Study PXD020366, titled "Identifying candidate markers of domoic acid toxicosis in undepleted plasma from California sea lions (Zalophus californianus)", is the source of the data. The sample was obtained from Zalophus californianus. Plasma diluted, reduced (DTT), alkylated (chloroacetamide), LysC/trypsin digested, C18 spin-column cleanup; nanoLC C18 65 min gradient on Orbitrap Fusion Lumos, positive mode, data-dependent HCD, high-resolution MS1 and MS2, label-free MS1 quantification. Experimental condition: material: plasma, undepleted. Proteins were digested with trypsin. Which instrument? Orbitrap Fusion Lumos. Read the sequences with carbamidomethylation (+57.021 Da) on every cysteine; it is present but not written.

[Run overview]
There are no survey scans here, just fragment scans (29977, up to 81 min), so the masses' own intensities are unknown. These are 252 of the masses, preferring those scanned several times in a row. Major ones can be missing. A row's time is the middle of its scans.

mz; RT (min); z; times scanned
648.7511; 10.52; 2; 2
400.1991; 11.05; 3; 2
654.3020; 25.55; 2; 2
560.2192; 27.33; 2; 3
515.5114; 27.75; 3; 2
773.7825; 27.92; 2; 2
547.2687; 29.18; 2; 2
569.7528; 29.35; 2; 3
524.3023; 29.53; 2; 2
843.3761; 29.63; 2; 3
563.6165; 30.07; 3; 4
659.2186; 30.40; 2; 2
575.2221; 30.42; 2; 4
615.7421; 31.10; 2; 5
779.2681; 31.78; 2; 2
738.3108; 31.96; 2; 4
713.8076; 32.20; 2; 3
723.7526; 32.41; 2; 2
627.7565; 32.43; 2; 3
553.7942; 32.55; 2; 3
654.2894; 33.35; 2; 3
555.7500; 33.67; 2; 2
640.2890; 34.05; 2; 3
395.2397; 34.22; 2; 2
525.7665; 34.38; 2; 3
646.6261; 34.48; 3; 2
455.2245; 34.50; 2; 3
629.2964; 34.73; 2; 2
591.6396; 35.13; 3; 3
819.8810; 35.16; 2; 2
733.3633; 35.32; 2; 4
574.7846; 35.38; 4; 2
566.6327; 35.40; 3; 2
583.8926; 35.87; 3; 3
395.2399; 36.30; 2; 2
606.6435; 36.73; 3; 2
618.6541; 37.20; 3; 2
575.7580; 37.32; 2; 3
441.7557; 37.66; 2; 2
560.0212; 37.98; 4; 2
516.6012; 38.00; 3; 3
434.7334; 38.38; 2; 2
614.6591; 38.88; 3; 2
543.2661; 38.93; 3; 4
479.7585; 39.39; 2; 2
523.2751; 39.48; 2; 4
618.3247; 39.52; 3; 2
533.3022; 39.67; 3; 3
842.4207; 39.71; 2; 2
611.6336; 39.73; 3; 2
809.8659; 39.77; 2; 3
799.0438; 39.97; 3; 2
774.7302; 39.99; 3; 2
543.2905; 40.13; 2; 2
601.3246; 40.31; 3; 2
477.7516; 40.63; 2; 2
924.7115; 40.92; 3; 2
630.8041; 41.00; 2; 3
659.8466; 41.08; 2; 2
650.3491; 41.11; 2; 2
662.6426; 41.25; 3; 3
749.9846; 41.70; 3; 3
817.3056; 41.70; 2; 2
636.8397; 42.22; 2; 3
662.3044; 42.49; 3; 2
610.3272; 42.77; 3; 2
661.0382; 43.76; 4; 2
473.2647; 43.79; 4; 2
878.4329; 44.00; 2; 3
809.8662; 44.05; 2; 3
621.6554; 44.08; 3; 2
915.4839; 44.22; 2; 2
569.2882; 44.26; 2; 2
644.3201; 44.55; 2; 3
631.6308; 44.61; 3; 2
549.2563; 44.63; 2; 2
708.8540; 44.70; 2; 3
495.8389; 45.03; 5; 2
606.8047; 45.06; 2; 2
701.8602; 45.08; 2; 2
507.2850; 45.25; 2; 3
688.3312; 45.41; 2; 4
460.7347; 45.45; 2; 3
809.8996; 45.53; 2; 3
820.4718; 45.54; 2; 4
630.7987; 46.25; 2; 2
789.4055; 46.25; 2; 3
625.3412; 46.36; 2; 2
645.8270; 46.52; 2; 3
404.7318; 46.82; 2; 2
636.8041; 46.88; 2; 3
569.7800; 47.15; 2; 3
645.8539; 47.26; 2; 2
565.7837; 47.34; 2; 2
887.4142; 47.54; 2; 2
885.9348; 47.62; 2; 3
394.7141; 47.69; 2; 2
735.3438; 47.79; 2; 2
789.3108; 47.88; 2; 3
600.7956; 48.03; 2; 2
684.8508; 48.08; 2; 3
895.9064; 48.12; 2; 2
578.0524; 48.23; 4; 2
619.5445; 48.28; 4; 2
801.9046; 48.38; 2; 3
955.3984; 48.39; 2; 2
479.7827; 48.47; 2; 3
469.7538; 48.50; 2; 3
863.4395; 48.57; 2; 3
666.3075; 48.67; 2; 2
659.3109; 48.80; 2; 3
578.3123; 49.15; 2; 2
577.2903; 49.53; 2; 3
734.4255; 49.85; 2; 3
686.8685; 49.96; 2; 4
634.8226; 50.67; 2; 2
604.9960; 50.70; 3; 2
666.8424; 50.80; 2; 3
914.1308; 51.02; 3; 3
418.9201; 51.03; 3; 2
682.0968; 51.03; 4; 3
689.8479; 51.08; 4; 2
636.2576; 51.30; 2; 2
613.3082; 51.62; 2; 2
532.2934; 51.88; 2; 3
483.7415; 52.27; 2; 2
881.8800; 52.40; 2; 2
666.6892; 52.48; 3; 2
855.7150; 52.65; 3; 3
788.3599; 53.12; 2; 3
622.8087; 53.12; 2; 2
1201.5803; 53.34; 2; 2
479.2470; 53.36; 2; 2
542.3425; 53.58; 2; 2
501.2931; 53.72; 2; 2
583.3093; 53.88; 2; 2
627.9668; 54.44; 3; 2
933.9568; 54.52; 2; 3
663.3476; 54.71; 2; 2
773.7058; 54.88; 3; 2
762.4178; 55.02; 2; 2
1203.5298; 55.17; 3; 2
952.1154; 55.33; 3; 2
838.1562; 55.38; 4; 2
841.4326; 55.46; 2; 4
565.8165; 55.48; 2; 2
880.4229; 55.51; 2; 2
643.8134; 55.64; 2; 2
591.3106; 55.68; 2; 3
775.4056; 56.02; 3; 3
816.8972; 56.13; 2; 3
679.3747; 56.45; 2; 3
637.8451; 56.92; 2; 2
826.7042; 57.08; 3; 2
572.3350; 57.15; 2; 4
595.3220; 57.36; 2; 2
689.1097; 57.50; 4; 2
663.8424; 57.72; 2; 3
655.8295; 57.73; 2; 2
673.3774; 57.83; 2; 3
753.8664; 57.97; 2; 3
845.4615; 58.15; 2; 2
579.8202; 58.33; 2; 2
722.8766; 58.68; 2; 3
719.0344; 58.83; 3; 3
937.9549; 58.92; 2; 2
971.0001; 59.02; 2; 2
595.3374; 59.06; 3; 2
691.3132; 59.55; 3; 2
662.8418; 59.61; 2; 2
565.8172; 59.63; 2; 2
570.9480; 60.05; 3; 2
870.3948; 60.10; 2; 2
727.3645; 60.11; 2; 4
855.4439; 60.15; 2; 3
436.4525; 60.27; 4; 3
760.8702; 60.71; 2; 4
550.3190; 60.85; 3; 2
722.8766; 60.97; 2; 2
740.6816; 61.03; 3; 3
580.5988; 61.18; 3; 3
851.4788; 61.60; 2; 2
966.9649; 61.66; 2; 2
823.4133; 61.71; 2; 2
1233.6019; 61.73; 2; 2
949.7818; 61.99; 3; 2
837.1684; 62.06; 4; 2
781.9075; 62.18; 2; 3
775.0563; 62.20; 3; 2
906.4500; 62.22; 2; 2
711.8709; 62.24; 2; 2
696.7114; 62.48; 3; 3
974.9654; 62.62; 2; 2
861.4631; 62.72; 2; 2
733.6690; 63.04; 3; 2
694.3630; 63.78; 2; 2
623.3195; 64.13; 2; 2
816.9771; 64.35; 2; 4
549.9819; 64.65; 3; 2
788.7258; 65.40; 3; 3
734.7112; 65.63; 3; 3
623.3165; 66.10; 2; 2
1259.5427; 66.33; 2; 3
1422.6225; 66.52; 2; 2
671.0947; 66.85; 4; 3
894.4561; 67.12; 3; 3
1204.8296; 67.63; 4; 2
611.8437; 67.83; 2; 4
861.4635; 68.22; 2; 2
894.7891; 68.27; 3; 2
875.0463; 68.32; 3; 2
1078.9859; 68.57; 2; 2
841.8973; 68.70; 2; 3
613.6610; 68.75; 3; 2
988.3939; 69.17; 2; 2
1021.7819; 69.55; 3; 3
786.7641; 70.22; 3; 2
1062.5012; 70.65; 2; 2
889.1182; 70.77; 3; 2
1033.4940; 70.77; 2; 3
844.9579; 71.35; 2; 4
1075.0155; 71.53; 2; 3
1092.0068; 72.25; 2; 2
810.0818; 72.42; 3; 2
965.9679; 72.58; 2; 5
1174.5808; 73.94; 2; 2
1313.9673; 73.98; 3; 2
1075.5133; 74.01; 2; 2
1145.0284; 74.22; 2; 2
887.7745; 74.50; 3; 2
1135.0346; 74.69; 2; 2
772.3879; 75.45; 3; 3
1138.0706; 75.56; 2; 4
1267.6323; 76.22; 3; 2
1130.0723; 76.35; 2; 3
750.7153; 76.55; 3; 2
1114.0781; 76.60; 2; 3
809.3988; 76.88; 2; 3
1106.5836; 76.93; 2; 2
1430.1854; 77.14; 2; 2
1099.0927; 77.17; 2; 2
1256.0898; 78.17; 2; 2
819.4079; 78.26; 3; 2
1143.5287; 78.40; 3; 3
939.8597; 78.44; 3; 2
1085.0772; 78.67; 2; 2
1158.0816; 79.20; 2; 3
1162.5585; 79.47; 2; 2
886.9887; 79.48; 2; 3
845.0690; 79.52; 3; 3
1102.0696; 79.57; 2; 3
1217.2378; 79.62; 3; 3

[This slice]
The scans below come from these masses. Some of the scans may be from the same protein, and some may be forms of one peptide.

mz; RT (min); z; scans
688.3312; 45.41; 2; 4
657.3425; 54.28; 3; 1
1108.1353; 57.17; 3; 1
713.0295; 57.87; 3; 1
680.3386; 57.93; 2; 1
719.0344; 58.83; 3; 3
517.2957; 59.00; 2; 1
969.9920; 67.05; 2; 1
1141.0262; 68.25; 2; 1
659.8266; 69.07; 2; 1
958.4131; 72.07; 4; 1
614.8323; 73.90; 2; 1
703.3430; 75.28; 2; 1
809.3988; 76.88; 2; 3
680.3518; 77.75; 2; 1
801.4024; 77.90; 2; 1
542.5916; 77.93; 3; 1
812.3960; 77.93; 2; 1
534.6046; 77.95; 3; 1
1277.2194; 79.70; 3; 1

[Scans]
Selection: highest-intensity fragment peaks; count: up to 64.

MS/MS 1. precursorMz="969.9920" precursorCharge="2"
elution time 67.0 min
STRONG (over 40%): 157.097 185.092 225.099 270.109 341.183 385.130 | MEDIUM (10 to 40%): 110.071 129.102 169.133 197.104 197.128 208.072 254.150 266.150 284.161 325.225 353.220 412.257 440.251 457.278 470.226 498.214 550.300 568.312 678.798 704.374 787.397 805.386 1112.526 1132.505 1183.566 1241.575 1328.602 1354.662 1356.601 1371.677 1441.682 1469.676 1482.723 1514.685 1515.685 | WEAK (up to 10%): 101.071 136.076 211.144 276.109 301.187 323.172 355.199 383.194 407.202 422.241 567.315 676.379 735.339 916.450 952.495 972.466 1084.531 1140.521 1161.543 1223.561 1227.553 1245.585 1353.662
Possible identities:
- SPVGVQPILNEHTFCAGL (prob. 90%)
From: Haptoglobin (LOC113935937, A0A6J2EZV6)
Peak identities:
101.071 → immonium Q
110.071 → immonium H
157.097 → a2+
185.092 → b2+
254.150 → PVG internal
266.150 → b3-H2O+
284.161 → b3+
323.172 → b4-H2O+
341.183 → b4+
353.220 → PVGV internal
412.257 → a5+
422.241 → b5-H2O+
440.251 → b5+
550.300 → b6-H2O+
567.315 → PILNE internal
568.312 → b6+
704.374 → PILNEH internal
1161.543 → y10+
1353.662 → y12-H2O+
1371.677 → y12+

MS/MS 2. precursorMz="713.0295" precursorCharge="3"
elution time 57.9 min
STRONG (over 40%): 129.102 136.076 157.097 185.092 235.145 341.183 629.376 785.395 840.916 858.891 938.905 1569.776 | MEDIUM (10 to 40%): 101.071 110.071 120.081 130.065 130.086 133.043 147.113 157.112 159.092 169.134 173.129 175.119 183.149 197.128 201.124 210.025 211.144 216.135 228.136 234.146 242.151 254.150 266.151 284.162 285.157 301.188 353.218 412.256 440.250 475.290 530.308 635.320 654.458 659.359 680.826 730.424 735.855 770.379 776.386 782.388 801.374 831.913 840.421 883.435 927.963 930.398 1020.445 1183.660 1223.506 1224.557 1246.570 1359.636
Compared with scan 1, the neutral mass is about 198.10 Da heavier. Recurring here: that scan's b2+, b3+, b4+ and b5+. Moved by the same mass: scan 1's y10+ to 1359.636 (y12+ here), y12+ to 1569.776 (y14+ here).
Possible identities:
- SPVGVQPILN[-17.0265]EHTFCAGLSK (prob. 70%)
From: Haptoglobin (LOC113935937, A0A6J2EZV6), if the peptide is right
Peak identities:
101.071 → immonium Q
110.071 → immonium H
120.081 → immonium F
129.102 → y1-H2O+
130.086 → y1-NH3+
133.043 → immonium C(cam)
147.113 → y1+
157.097 → a2+
169.134 → PV-CO internal
173.129 → LS-CO internal
183.149 → PI-CO internal
185.092 → b2+
197.128 → PV internal
201.124 → LS internal
211.144 → PI internal
216.135 → y2-H2O+
228.136 → VQ internal
234.146 → y2+
242.151 → AGL internal
254.150 → PVG internal
266.151 → b3-H2O+
284.162 → b3+
285.157 → GVQ internal
341.183 → b4+
353.218 → PVGV internal
412.256 → a5+
440.250 → b5+
475.290 → y5+
635.320 → y6+
776.386 → y14-H2O++
782.388 → y7+
785.395 → y14++
831.913 → b15++
840.421 → y15-H2O++
840.916 → y15-NH3++
883.435 → y8+
1246.570 → y11+
1359.636 → y12+
1569.776 → y14+

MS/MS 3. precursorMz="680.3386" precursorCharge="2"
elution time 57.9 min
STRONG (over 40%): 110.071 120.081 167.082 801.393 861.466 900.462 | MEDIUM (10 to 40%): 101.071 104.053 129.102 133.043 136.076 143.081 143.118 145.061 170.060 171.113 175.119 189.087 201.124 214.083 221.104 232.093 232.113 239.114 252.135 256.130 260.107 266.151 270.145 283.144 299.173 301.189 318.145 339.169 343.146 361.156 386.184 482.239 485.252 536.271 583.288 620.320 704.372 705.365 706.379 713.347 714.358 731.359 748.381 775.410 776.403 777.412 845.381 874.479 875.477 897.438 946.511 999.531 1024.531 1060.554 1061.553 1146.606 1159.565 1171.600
Possible identities:
- LSCVVSGFTFN[+0.9840]K (prob. 65%)
Peak identities:
120.081 → immonium F
343.146 → b3-H2O+
361.156 → b3+
714.358 → y6+
801.393 → y7+
900.462 → y8+
999.531 → y9+
1159.565 → y10+

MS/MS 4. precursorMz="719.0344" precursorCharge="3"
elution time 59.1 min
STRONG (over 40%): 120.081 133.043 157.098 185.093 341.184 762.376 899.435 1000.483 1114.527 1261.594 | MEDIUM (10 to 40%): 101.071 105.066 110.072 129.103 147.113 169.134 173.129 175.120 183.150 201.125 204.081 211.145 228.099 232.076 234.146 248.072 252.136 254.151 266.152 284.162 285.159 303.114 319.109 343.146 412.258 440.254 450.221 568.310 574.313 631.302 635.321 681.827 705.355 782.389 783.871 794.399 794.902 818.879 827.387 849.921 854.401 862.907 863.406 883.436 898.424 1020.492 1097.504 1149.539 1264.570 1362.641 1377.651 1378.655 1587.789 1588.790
Compared with scan 1, this peptide measures about 216.11 Da heavier. Recurring here: that scan's b2+, b3+, b4+, b5+ and b6+. Shifted by that mass: that scan's y10+ to 1377.651 (y12+ here), y12+ to 1587.789 (y14+ here).
Possible identities:
- SPVGVQPILN[+0.9840]EHTFCAGLSK (prob. 99%)
From: Haptoglobin (LOC113935937, A0A6J2EZV6)
Peak identities:
101.071 → immonium Q
110.072 → immonium H
120.081 → immonium F
129.103 → y1-H2O+
133.043 → immonium C(cam)
147.113 → y1+
157.098 → a2+
185.093 → b2+
234.146 → y2+
254.151 → PVG internal
266.152 → b3-H2O+
284.162 → b3+
285.159 → GVQ internal
341.184 → b4+
412.258 → a5+
440.254 → b5+
568.310 → b6+
635.321 → y6+
705.355 → PILN[+0.9840]EH internal
782.389 → y7+
794.399 → y14++
794.902 → y14++ iso1
849.921 → y15-NH3++
883.436 → y8+
1020.492 → y9+
1149.539 → y10+
1264.570 → y11+
1377.651 → y12+
1378.655 → y12+ iso1
1587.789 → y14+
1588.790 → y14+ iso1

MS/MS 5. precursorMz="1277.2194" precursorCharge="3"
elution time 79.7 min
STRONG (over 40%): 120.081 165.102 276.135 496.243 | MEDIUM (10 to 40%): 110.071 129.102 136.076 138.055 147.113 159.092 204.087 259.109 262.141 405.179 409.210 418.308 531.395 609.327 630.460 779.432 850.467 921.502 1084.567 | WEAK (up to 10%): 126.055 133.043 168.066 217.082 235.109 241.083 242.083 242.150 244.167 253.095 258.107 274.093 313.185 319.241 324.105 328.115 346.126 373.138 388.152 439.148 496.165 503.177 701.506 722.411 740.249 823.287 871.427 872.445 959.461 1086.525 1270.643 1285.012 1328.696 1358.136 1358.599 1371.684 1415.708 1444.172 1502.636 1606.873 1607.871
Possible identities:
- FQEDTCYGDAGSAFAVHDQDEDTWYAAGILSFDK (prob. 90%)
From: Haptoglobin (LOC113935937, A0A6J2EZV6)
Peak identities:
110.071 → immonium H
120.081 → immonium F
129.102 → y1-H2O+
133.043 → immonium C(cam)
136.076 → immonium Y
147.113 → y1+
159.092 → immonium W
217.082 → DT internal
235.109 → YA internal
242.150 → AGI internal
253.095 → HD internal
258.107 → QE internal
259.109 → b2-NH3+
262.141 → y2+
276.135 → b2+
324.105 → CY internal
328.115 → EDT-H2O internal
346.126 → EDT internal
373.138 → QED internal
388.152 → b3-NH3+
405.179 → b3+
409.210 → y3+
496.243 → y4+
503.177 → b4-NH3+
609.327 → y5+
722.411 → y6+
779.432 → y7+
850.467 → y8+
921.502 → y9+
1084.567 → y10+
1270.643 → y11+
1371.684 → y12+

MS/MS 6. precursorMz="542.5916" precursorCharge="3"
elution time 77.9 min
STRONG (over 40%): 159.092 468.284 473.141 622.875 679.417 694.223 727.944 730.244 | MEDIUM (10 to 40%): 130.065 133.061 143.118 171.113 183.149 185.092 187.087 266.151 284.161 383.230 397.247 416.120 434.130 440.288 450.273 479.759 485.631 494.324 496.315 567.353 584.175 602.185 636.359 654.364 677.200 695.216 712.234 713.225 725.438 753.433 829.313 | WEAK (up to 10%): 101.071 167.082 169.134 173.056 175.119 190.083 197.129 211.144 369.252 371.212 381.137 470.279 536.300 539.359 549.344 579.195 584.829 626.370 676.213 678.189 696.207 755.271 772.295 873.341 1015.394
Possible identities:
- VPSVLAWVQETMAGN and an aluminium ion in place of three protons (+23.958 Da), position not fixed by the fragments (prob. 90%)
From: Haptoglobin (LOC113935937, A0A6J2EZV6)
Peak identities:
101.071 → immonium Q
133.061 → y1+
159.092 → immonium W
169.134 → a2+
173.056 → y2-NH3+
190.083 → y2+
197.129 → b2+
266.151 → b3-H2O+
284.161 → b3+
371.212 → LAW internal
381.137 → VQE[+23.9581] internal
383.230 → b4+
397.247 → PSVL internal
468.284 → PSVLA internal
470.279 → VLAW internal
496.315 → b5+
539.359 → a6+
549.344 → b6-H2O+
567.353 → b6+
654.364 → PSVLAW internal
725.438 → a7+
753.433 → b7+
873.341 → y8+

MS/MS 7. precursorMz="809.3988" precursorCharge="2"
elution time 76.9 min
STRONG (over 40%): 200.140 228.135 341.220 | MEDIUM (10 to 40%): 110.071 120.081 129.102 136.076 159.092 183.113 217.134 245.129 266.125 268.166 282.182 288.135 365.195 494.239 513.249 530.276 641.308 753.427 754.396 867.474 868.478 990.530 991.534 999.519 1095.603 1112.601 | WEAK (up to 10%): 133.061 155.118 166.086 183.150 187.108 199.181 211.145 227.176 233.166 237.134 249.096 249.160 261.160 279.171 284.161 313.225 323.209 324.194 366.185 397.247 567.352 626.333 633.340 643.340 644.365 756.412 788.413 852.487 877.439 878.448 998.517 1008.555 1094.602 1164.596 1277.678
Against scan 6, this peptide measures about 7.97 Da lighter. The peaks in common include scan 6's b3+, b6+, b7+ and y1+.
Possible identities:
- VPSVLAWVQETM[+15.9949]AGN (prob. 90%)
From: Haptoglobin (LOC113935937, A0A6J2EZV6)
Peak identities:
133.061 → y1+
159.092 → immonium W
284.161 → b3+
567.352 → b6+
753.427 → b7+
852.487 → b8+

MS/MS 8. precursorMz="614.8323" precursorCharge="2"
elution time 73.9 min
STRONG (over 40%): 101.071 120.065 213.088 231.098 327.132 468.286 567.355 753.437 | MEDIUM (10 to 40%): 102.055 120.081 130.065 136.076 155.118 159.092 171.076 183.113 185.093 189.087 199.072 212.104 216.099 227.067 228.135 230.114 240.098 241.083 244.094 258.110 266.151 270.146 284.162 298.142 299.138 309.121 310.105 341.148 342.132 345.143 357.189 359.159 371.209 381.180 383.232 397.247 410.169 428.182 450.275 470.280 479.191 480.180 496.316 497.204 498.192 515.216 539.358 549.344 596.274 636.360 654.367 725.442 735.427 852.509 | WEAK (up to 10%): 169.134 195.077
Against scan 7, the neutral mass is about 389.13 Da lighter. Recurring here: scan 7's b3+, b6+ and b7+.
Possible identities:
- VPSVLAWVQET (prob. 99%)
From: Haptoglobin (LOC113935937, A0A6J2EZV6)
Peak identities:
101.071 → immonium Q
102.055 → y1-H2O+
120.065 → y1+
159.092 → immonium W
169.134 → a2+
231.098 → y2-H2O+
266.151 → b3-H2O+
284.162 → b3+
359.159 → y3-H2O+
371.209 → LAW internal
383.232 → b4+
397.247 → PSVL internal
468.286 → PSVLA internal
470.280 → VLAW internal
496.316 → b5+
539.358 → a6+
549.344 → b6-H2O+
567.355 → b6+
654.367 → PSVLAW internal
725.442 → a7+
735.427 → b7-H2O+
753.437 → b7+
852.509 → b8+

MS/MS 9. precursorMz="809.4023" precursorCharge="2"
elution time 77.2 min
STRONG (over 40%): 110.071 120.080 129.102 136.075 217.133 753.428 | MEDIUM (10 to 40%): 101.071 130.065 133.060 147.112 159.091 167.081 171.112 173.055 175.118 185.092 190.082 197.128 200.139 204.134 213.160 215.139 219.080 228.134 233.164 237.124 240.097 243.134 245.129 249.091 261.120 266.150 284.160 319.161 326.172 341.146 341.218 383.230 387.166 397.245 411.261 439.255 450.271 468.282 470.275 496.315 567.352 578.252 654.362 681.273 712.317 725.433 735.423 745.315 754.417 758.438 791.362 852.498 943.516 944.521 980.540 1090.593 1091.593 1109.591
The same precursor as scan 7 and at about the same time. Shared peaks include that scan's b3+, b6+, b7+, b8+ and y1+.
Possible identities:
- VPSVLAWVQETM[+15.9949]AGN (prob. 99%)
From: Haptoglobin (LOC113935937, A0A6J2EZV6)
Peak identities:
101.071 → immonium Q
133.060 → y1+
159.091 → immonium W
173.055 → y2-NH3+
190.082 → y2+
197.128 → b2+
261.120 → y3+
266.150 → b3-H2O+
284.160 → b3+
383.230 → b4+
397.245 → PSVL internal
468.282 → PSVLA internal
470.275 → VLAW internal
496.315 → b5+
567.352 → b6+
654.362 → PSVLAW internal
725.433 → a7+
735.423 → b7-H2O+
753.428 → b7+
852.498 → b8+
980.540 → b9+
1091.593 → b10-H2O+
1109.591 → b10+

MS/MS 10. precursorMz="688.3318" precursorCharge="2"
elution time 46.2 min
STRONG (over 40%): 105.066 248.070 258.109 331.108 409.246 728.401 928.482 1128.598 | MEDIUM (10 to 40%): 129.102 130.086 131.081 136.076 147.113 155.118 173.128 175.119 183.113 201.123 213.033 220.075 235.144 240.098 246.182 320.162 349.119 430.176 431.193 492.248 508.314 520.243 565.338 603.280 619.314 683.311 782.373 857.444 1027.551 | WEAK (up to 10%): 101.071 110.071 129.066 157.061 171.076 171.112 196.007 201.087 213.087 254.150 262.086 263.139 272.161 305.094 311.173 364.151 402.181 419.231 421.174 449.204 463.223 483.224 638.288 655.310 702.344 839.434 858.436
Possible identities:
- SCTVAEYGVYVK (prob. 99%)
From: Haptoglobin (LOC113935937, A0A6J2EZV6)
Peak identities:
129.102 → y1-H2O+
130.086 → y1-NH3+
136.076 → immonium Y
147.113 → y1+
171.112 → VA internal
173.128 → TV-CO internal
183.113 → TV-H2O internal
201.087 → AE internal
201.123 → TV internal
220.075 → a2+
235.144 → VY-CO internal
246.182 → y2+
248.070 → b2+
254.150 → TVA-H2O internal
262.086 → CT internal
263.139 → VY internal
272.161 → TVA internal
320.162 → YGV internal
331.108 → b3-H2O+
349.119 → b3+
364.151 → AEY internal
409.246 → y3+
419.231 → GVYV internal
421.174 → AEYG internal
430.176 → b4-H2O+
449.204 → EYGV internal
463.223 → VAEY internal
483.224 → YGVY internal
508.314 → y4+
565.338 → y5+
728.401 → y6+
839.434 → y7-H2O+
857.444 → y7+
928.482 → y8+
1027.551 → y9+
1128.598 → y10+

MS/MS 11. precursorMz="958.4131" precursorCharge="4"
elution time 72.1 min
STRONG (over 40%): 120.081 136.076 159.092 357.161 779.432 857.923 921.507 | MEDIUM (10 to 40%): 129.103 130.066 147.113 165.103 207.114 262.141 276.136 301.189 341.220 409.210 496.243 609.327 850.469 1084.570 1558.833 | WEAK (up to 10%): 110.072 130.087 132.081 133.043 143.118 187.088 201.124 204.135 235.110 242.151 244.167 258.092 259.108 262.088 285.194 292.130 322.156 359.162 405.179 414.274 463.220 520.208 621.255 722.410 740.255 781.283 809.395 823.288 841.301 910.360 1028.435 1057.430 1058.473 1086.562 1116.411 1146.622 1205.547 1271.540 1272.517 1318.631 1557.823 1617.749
Possible identities:
- FQEDTCYGDAGSAFAVHDQDEDTWYAAGILSFDK selected as M+1 (prob. 90%)
From: Haptoglobin (LOC113935937, A0A6J2EZV6)
Peak identities:
110.072 → immonium H
120.081 → immonium F
129.103 → y1-H2O+
130.087 → y1-NH3+
133.043 → immonium C(cam)
136.076 → immonium Y
147.113 → y1+
159.092 → immonium W
201.124 → LS internal
207.114 → YA-CO internal
235.110 → YA internal
242.151 → AGI internal
259.108 → b2-NH3+
262.088 → TC internal
262.141 → y2+
276.136 → b2+
405.179 → b3+
409.210 → y3+
463.220 → LSFD internal
496.243 → y4+
520.208 → b4+
609.327 → y5+
621.255 → b5+
722.410 → y6+
779.432 → y7+
781.283 → b6+
850.469 → y8+
921.507 → y9+
1084.570 → y10+

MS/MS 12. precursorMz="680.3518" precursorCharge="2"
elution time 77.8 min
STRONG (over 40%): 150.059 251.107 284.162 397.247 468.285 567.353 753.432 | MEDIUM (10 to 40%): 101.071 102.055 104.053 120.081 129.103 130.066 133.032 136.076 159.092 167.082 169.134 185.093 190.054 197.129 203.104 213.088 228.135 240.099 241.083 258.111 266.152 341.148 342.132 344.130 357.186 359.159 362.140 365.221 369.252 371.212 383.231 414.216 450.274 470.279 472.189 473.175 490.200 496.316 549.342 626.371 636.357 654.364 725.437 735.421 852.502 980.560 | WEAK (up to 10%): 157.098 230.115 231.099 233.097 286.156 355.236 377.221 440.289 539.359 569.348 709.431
Relative to scan 8, this peptide measures about 131.04 Da heavier. Shared peaks include that scan's b3+, b4+, b5+, b6+, b7+ and b8+. Shifted by that mass: that scan's y1+ to 251.107 (y2+ here).
Possible identities:
- VPSVLAWVQETM (prob. 99%)
From: Haptoglobin (LOC113935937, A0A6J2EZV6)
Peak identities:
101.071 → immonium Q
102.055 → immonium E
104.053 → immonium M
150.059 → y1+
157.098 → PS-CO internal
159.092 → immonium W
167.082 → PS-H2O internal
169.134 → a2+
185.093 → PS internal
197.129 → b2+
203.104 → ET-CO internal
213.088 → ET-H2O internal
228.135 → VQ internal
230.115 → QE-CO internal
231.099 → ET internal
233.097 → y2-H2O+
240.099 → QE-H2O internal
251.107 → y2+
258.111 → QE internal
266.152 → b3-H2O+
284.162 → b3+
286.156 → WV internal
341.148 → QET-H2O internal
355.236 → a4+
359.159 → QET internal
362.140 → y3-H2O+
365.221 → b4-H2O+
371.212 → LAW internal
383.231 → b4+
397.247 → PSVL internal
414.216 → WVQ internal
468.285 → PSVLA internal
470.279 → VLAW internal
490.200 → y4-H2O+
496.316 → b5+
539.359 → a6+
549.342 → b6-H2O+
567.353 → b6+
654.364 → PSVLAW internal
725.437 → a7+
735.421 → b7-H2O+
753.432 → b7+
852.502 → b8+
980.560 → b9+

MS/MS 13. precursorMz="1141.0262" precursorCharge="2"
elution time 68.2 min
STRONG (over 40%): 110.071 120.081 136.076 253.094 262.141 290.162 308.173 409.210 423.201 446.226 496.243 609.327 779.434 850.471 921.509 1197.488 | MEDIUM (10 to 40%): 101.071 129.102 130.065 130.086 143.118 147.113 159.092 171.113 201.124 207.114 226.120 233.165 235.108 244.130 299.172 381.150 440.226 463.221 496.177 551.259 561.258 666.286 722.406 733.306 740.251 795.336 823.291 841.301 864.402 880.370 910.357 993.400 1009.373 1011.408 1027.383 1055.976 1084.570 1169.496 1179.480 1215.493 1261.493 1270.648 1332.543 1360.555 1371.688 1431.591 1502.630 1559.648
Against scan 5, the neutral mass is about 1548.60 Da lighter. Recurring here: that scan's y5+, y6+, y7+, y8+, y9+, y10+, y11+ and y12+.
Possible identities:
- AVHDQDEDTWYAAGILSFDK (prob. 99%)
From: Haptoglobin (LOC113935937, A0A6J2EZV6)
Peak identities:
101.071 → immonium Q
110.071 → immonium H
120.081 → immonium F
129.102 → y1-H2O+
130.086 → y1-NH3+
136.076 → immonium Y
143.118 → a2+
147.113 → y1+
159.092 → immonium W
171.113 → b2+
201.124 → LS internal
207.114 → YA-CO internal
235.108 → YA internal
244.130 → y2-H2O+
253.094 → HD internal
262.141 → y2+
290.162 → b3-H2O+
308.173 → b3+
409.210 → y3+
423.201 → b4+
463.221 → LSFD internal
496.177 → HDQD internal
496.243 → y4+
551.259 → b5+
609.327 → y5+
666.286 → b6+
722.406 → y6+
779.434 → y7+
795.336 → b7+
850.471 → y8+
910.357 → b8+
921.509 → y9+
993.400 → b9-H2O+
1011.408 → b9+
1055.976 → y18++
1084.570 → y10+
1169.496 → a10+
1179.480 → b10-H2O+
1197.488 → b10+
1270.648 → y11+
1360.555 → b11+
1371.688 → y12+
1431.591 → b12+
1502.630 → b13+
1559.648 → b14+

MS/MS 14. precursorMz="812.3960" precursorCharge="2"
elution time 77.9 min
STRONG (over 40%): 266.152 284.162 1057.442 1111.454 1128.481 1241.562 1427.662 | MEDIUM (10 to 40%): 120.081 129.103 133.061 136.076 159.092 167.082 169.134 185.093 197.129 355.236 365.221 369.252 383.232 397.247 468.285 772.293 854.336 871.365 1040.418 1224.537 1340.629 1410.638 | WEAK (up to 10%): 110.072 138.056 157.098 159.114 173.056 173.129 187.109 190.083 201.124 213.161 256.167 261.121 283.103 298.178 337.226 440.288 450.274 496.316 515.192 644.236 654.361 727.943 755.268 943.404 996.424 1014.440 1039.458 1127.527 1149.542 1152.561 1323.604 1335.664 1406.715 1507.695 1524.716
Against scan 6, this peptide measures about 1.98 Da lighter. Recurring here: scan 6's b2+, b3+, b4+, b5+, y1+ and y2+. Moved by the same mass: scan 6's y8+ to 871.365.
Possible identities:
- VPSVLAWVQETMAGN, carrying a sodium ion in place of a proton (+21.982 Da) at an undetermined site (prob. 90%)
From: Haptoglobin (LOC113935937, A0A6J2EZV6)
Peak identities:
133.061 → y1+
157.098 → PS-CO internal
159.092 → immonium W
159.114 → SV-CO internal
167.082 → PS-H2O internal
169.134 → a2+
173.056 → y2-NH3+
185.093 → PS internal
187.109 → SV internal
190.083 → y2+
197.129 → b2+
213.161 → VL internal
256.167 → a3+
261.121 → y3+
266.152 → b3-H2O+
284.162 → b3+
355.236 → a4+
365.221 → b4-H2O+
383.232 → b4+
397.247 → PSVL internal
468.285 → PSVLA internal
496.316 → b5+
644.236 → y6+
654.361 → PSVLAW internal
755.268 → y7-NH3+
772.293 → y7+
854.336 → y8-NH3+
871.365 → y8+
1040.418 → y9-NH3+
1057.442 → y9+
1111.454 → y10-NH3+
1128.481 → y10+
1224.537 → y11-NH3+
1241.562 → y11+
1323.604 → y12-NH3+
1340.629 → y12+
1410.638 → y13-NH3+
1427.662 → y13+
1507.695 → y14-NH3+
1524.716 → y14+

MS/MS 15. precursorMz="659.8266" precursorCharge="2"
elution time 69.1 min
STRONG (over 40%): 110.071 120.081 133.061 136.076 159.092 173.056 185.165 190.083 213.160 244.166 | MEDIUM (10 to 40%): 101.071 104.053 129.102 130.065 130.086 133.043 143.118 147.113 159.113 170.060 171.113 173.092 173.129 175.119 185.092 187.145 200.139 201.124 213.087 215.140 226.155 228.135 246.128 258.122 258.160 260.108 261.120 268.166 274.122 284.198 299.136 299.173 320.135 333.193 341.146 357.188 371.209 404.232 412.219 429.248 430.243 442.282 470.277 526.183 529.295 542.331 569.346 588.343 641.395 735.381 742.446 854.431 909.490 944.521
Relative to scan 9, the neutral mass is about 299.15 Da lighter. The peaks in common include scan 9's y1+, y2+ and y3+.
Possible identities:
- VLAWVQETMAGN (prob. 99%)
From: Haptoglobin (LOC113935937, A0A6J2EZV6)
Peak identities:
101.071 → immonium Q
104.053 → immonium M
133.061 → y1+
159.092 → immonium W
173.056 → y2-NH3+
185.165 → a2+
190.083 → y2+
213.160 → b2+
260.108 → MAG internal
261.120 → y3+
284.198 → b3+
371.209 → LAW internal
442.282 → a4+
470.277 → b4+
569.346 → b5+
909.490 → b8-H2O+

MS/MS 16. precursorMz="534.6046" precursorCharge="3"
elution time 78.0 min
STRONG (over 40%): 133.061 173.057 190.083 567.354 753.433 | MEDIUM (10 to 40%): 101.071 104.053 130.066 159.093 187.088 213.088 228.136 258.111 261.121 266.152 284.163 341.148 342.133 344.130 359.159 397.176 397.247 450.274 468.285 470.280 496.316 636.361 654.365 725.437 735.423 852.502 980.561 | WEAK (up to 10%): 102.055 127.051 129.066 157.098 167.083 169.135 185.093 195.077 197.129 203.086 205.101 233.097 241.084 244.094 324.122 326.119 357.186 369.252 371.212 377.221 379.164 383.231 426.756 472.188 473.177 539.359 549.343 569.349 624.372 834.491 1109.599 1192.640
Relative to scan 7, the neutral mass is about 15.99 Da lighter. Shared peaks include that scan's b3+, b6+, b7+, b8+ and y1+.
Possible identities:
- VPSVLAWVQETMAGN (prob. 99%)
From: Haptoglobin (LOC113935937, A0A6J2EZV6)
Peak identities:
101.071 → immonium Q
102.055 → immonium E
104.053 → immonium M
129.066 → AG internal
133.061 → y1+
157.098 → PS-CO internal
159.093 → immonium W
167.083 → PS-H2O internal
169.135 → a2+
173.057 → y2-NH3+
185.093 → PS internal
190.083 → y2+
197.129 → b2+
203.086 → MA internal
205.101 → TM-CO internal
228.136 → VQ internal
233.097 → TM internal
244.094 → y3-NH3+
258.111 → QE internal
261.121 → y3+
266.152 → b3-H2O+
284.163 → b3+
341.148 → QET-H2O internal
359.159 → QET internal
371.212 → LAW internal
383.231 → b4+
397.247 → PSVL internal
468.285 → PSVLA internal
470.280 → VLAW internal
496.316 → b5+
539.359 → a6+
549.343 → b6-H2O+
567.354 → b6+
654.365 → PSVLAW internal
725.437 → a7+
735.423 → b7-H2O+
753.433 → b7+
834.491 → b8-H2O+
852.502 → b8+
980.561 → b9+
1109.599 → b10+
1192.640 → b11-H2O+

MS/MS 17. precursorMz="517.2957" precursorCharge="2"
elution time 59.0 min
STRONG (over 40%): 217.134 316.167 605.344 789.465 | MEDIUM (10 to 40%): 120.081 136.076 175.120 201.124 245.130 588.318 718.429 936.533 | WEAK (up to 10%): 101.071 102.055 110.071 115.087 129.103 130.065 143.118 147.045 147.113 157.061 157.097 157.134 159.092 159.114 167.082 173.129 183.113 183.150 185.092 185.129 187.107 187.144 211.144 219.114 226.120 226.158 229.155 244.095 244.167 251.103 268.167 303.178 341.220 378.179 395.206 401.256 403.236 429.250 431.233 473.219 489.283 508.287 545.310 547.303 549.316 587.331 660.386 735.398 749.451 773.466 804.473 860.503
Possible identities:
- PFAIPLGYR (prob. 99%)
From: Carboxylic ester hydrolase (CEL, A0A6J2EUD8)
Peak identities:
120.081 → immonium F
136.076 → immonium Y
157.134 → AI-CO internal
175.120 → y1+
183.150 → IP-CO internal
185.129 → AI internal
211.144 → IP internal
217.134 → a2+
219.114 → FA internal
245.130 → b2+
268.167 → PLG internal
303.178 → y5++
316.167 → b3+
378.179 → y3-NH3+
395.206 → y3+
401.256 → a4+
429.250 → b4+
431.233 → PLGY internal
508.287 → y4+
588.318 → y5-NH3+
605.344 → y5+
718.429 → y6+
789.465 → y7+
936.533 → y8+

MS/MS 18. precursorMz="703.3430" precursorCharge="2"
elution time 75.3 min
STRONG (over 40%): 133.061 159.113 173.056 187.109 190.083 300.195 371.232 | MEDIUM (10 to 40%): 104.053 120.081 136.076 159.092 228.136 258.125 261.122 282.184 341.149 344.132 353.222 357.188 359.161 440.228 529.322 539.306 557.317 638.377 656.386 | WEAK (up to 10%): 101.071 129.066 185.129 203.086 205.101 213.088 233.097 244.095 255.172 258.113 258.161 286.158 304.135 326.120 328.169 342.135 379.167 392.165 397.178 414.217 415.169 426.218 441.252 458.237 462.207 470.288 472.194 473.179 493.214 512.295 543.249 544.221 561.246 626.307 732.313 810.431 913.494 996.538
Against scan 15, this peptide measures about 87.03 Da heavier. Recurring here: that scan's y1+, y2+ and y3+. Shifted by that mass: scan 15's b2+ to 300.195 (b3+ here), b3+ to 371.232 (b4+ here), b4+ to 557.317 (b5+ here), b5+ to 656.386 (b6+ here).
Possible identities:
- SVLAWVQETMAGN (prob. 99%)
From: Haptoglobin (LOC113935937, A0A6J2EZV6)
Peak identities:
101.071 → immonium Q
104.053 → immonium M
129.066 → AG internal
133.061 → y1+
159.092 → immonium W
159.113 → a2+
173.056 → y2-NH3+
185.129 → LA internal
187.109 → b2+
190.083 → y2+
203.086 → MA internal
205.101 → TM-CO internal
228.136 → VQ internal
233.097 → TM internal
244.095 → y3-NH3+
258.113 → QE internal
258.125 → AW internal
258.161 → WV-CO internal
261.122 → y3+
282.184 → b3-H2O+
286.158 → WV internal
300.195 → b3+
304.135 → TMA internal
341.149 → QET-H2O internal
353.222 → b4-H2O+
359.161 → QET internal
371.232 → b4+
392.165 → y4+
414.217 → WVQ internal
493.214 → y5+
529.322 → a5+
539.306 → b5-H2O+
557.317 → b5+
638.377 → b6-H2O+
656.386 → b6+
732.313 → y7-H2O+
913.494 → b8+
996.538 → b9-H2O+

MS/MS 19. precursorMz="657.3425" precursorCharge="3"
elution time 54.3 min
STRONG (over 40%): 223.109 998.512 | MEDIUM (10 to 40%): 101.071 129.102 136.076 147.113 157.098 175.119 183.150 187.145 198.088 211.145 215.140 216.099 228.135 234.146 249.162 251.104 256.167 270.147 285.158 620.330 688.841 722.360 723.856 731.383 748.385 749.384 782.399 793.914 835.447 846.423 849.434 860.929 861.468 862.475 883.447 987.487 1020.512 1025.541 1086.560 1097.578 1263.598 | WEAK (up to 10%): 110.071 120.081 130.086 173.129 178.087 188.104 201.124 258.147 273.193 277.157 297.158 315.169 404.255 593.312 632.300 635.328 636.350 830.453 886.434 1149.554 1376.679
Relative to scan 4, the neutral mass is about 185.08 Da lighter. Recurring here: scan 4's y1+, y2+, y6+, y7+, y8+, y9+ and y10+.
Possible identities:
- VGVQPILNEHTFCAGLSK (prob. 99%)
From: Haptoglobin (LOC113935937, A0A6J2EZV6)
Peak identities:
101.071 → immonium Q
110.071 → immonium H
120.081 → immonium F
129.102 → a2+
130.086 → y1-NH3+
147.113 → y1+
157.098 → b2+
234.146 → y2+
256.167 → b3+
258.147 → GLS internal
285.158 → GVQ internal
404.255 → y4+
632.300 → y11++
635.328 → y6+
688.841 → y12++
748.385 → b13++
782.399 → y7+
793.914 → y14++
849.434 → y15-NH3++
883.447 → y8+
1020.512 → y9+
1149.554 → y10+
1263.598 → y11+
1376.679 → y12+

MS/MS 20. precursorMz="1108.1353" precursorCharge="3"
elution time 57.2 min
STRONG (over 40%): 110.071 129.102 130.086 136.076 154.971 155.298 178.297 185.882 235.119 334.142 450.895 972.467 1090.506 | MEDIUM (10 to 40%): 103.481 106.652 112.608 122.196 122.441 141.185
Possible identities: unassigned

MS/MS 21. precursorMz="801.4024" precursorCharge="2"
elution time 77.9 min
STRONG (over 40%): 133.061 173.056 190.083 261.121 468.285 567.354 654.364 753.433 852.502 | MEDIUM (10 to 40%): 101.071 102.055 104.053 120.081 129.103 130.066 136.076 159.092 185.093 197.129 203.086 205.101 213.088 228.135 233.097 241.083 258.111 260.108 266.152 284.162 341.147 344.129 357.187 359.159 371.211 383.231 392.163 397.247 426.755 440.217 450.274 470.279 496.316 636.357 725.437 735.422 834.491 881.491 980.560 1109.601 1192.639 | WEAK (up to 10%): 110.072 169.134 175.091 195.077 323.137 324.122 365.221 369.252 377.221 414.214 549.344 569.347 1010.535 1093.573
The same neutral mass as scan 16, at another charge and at about the same time. Recurring here: that scan's b6+, b7+, b8+, b9+, b10+, y1+, y2+ and y3+.
Possible identities:
- VPSVLAWVQETMAGN (prob. 99%)
From: Haptoglobin (LOC113935937, A0A6J2EZV6)
Peak identities:
101.071 → immonium Q
102.055 → immonium E
104.053 → immonium M
133.061 → y1+
159.092 → immonium W
169.134 → a2+
173.056 → y2-NH3+
175.091 → MA-CO internal
185.093 → PS internal
190.083 → y2+
197.129 → b2+
203.086 → MA internal
205.101 → TM-CO internal
228.135 → VQ internal
233.097 → TM internal
258.111 → QE internal
260.108 → MAG internal
261.121 → y3+
266.152 → b3-H2O+
284.162 → b3+
341.147 → QET-H2O internal
359.159 → QET internal
365.221 → b4-H2O+
371.211 → LAW internal
383.231 → b4+
392.163 → y4+
397.247 → PSVL internal
414.214 → WVQ internal
468.285 → PSVLA internal
470.279 → VLAW internal
496.316 → b5+
549.344 → b6-H2O+
567.354 → b6+
654.364 → PSVLAW internal
725.437 → a7+
735.422 → b7-H2O+
753.433 → b7+
834.491 → b8-H2O+
852.502 → b8+
980.560 → b9+
1109.601 → b10+
1192.639 → b11-H2O+

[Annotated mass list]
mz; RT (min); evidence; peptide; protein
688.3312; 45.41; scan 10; SCTVAEYGVYVK; Haptoglobin (A0A6J2EZV6)
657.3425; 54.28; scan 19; VGVQPILNEHTFCAGLSK; Haptoglobin (A0A6J2EZV6)
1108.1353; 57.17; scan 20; not assigned; -
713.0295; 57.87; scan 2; SPVGVQPILN[-17.0265]EHTFCAGLSK (uncertain); Haptoglobin (A0A6J2EZV6), if the peptide is right
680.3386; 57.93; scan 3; LSCVVSGFTFN[+0.9840]K (uncertain); -
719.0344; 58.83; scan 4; SPVGVQPILN[+0.9840]EHTFCAGLSK; Haptoglobin (A0A6J2EZV6)
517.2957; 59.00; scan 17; PFAIPLGYR; CEL
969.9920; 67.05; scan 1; SPVGVQPILNEHTFCAGL; Haptoglobin (A0A6J2EZV6)
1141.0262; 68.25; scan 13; AVHDQDEDTWYAAGILSFDK; Haptoglobin (A0A6J2EZV6)
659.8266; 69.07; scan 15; VLAWVQETMAGN; Haptoglobin (A0A6J2EZV6)
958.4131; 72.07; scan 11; FQEDTCYGDAGSAFAVHDQDEDTWYAAGILSFDK selected as M+1; Haptoglobin (A0A6J2EZV6)
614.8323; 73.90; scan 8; VPSVLAWVQET; Haptoglobin (A0A6J2EZV6)
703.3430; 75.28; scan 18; SVLAWVQETMAGN; Haptoglobin (A0A6J2EZV6)
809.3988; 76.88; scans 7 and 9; VPSVLAWVQETM[+15.9949]AGN; Haptoglobin (A0A6J2EZV6)
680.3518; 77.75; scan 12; VPSVLAWVQETM; Haptoglobin (A0A6J2EZV6)
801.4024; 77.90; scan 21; VPSVLAWVQETMAGN; Haptoglobin (A0A6J2EZV6)
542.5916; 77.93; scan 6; VPSVLAWVQETMAGN, carrying an aluminium ion in place of three protons (+23.958 Da) at an undetermined site; Haptoglobin (A0A6J2EZV6)
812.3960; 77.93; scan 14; VPSVLAWVQETMAGN + a sodium ion in place of a proton (+21.982 Da) (site open); Haptoglobin (A0A6J2EZV6)
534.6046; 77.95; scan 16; VPSVLAWVQETMAGN; Haptoglobin (A0A6J2EZV6)
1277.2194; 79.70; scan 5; FQEDTCYGDAGSAFAVHDQDEDTWYAAGILSFDK; Haptoglobin (A0A6J2EZV6)

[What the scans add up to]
- Scans 1, 4, 5, 6, 7, 8, 9, 10, 11, 12, 13, 14, 15, 16, 18, 19 and 21: 11 peptides of Haptoglobin (LOC113935937, A0A6J2EZV6). These scans cover residues 314-394 of its 394 residues. Scan 2 may belong here too.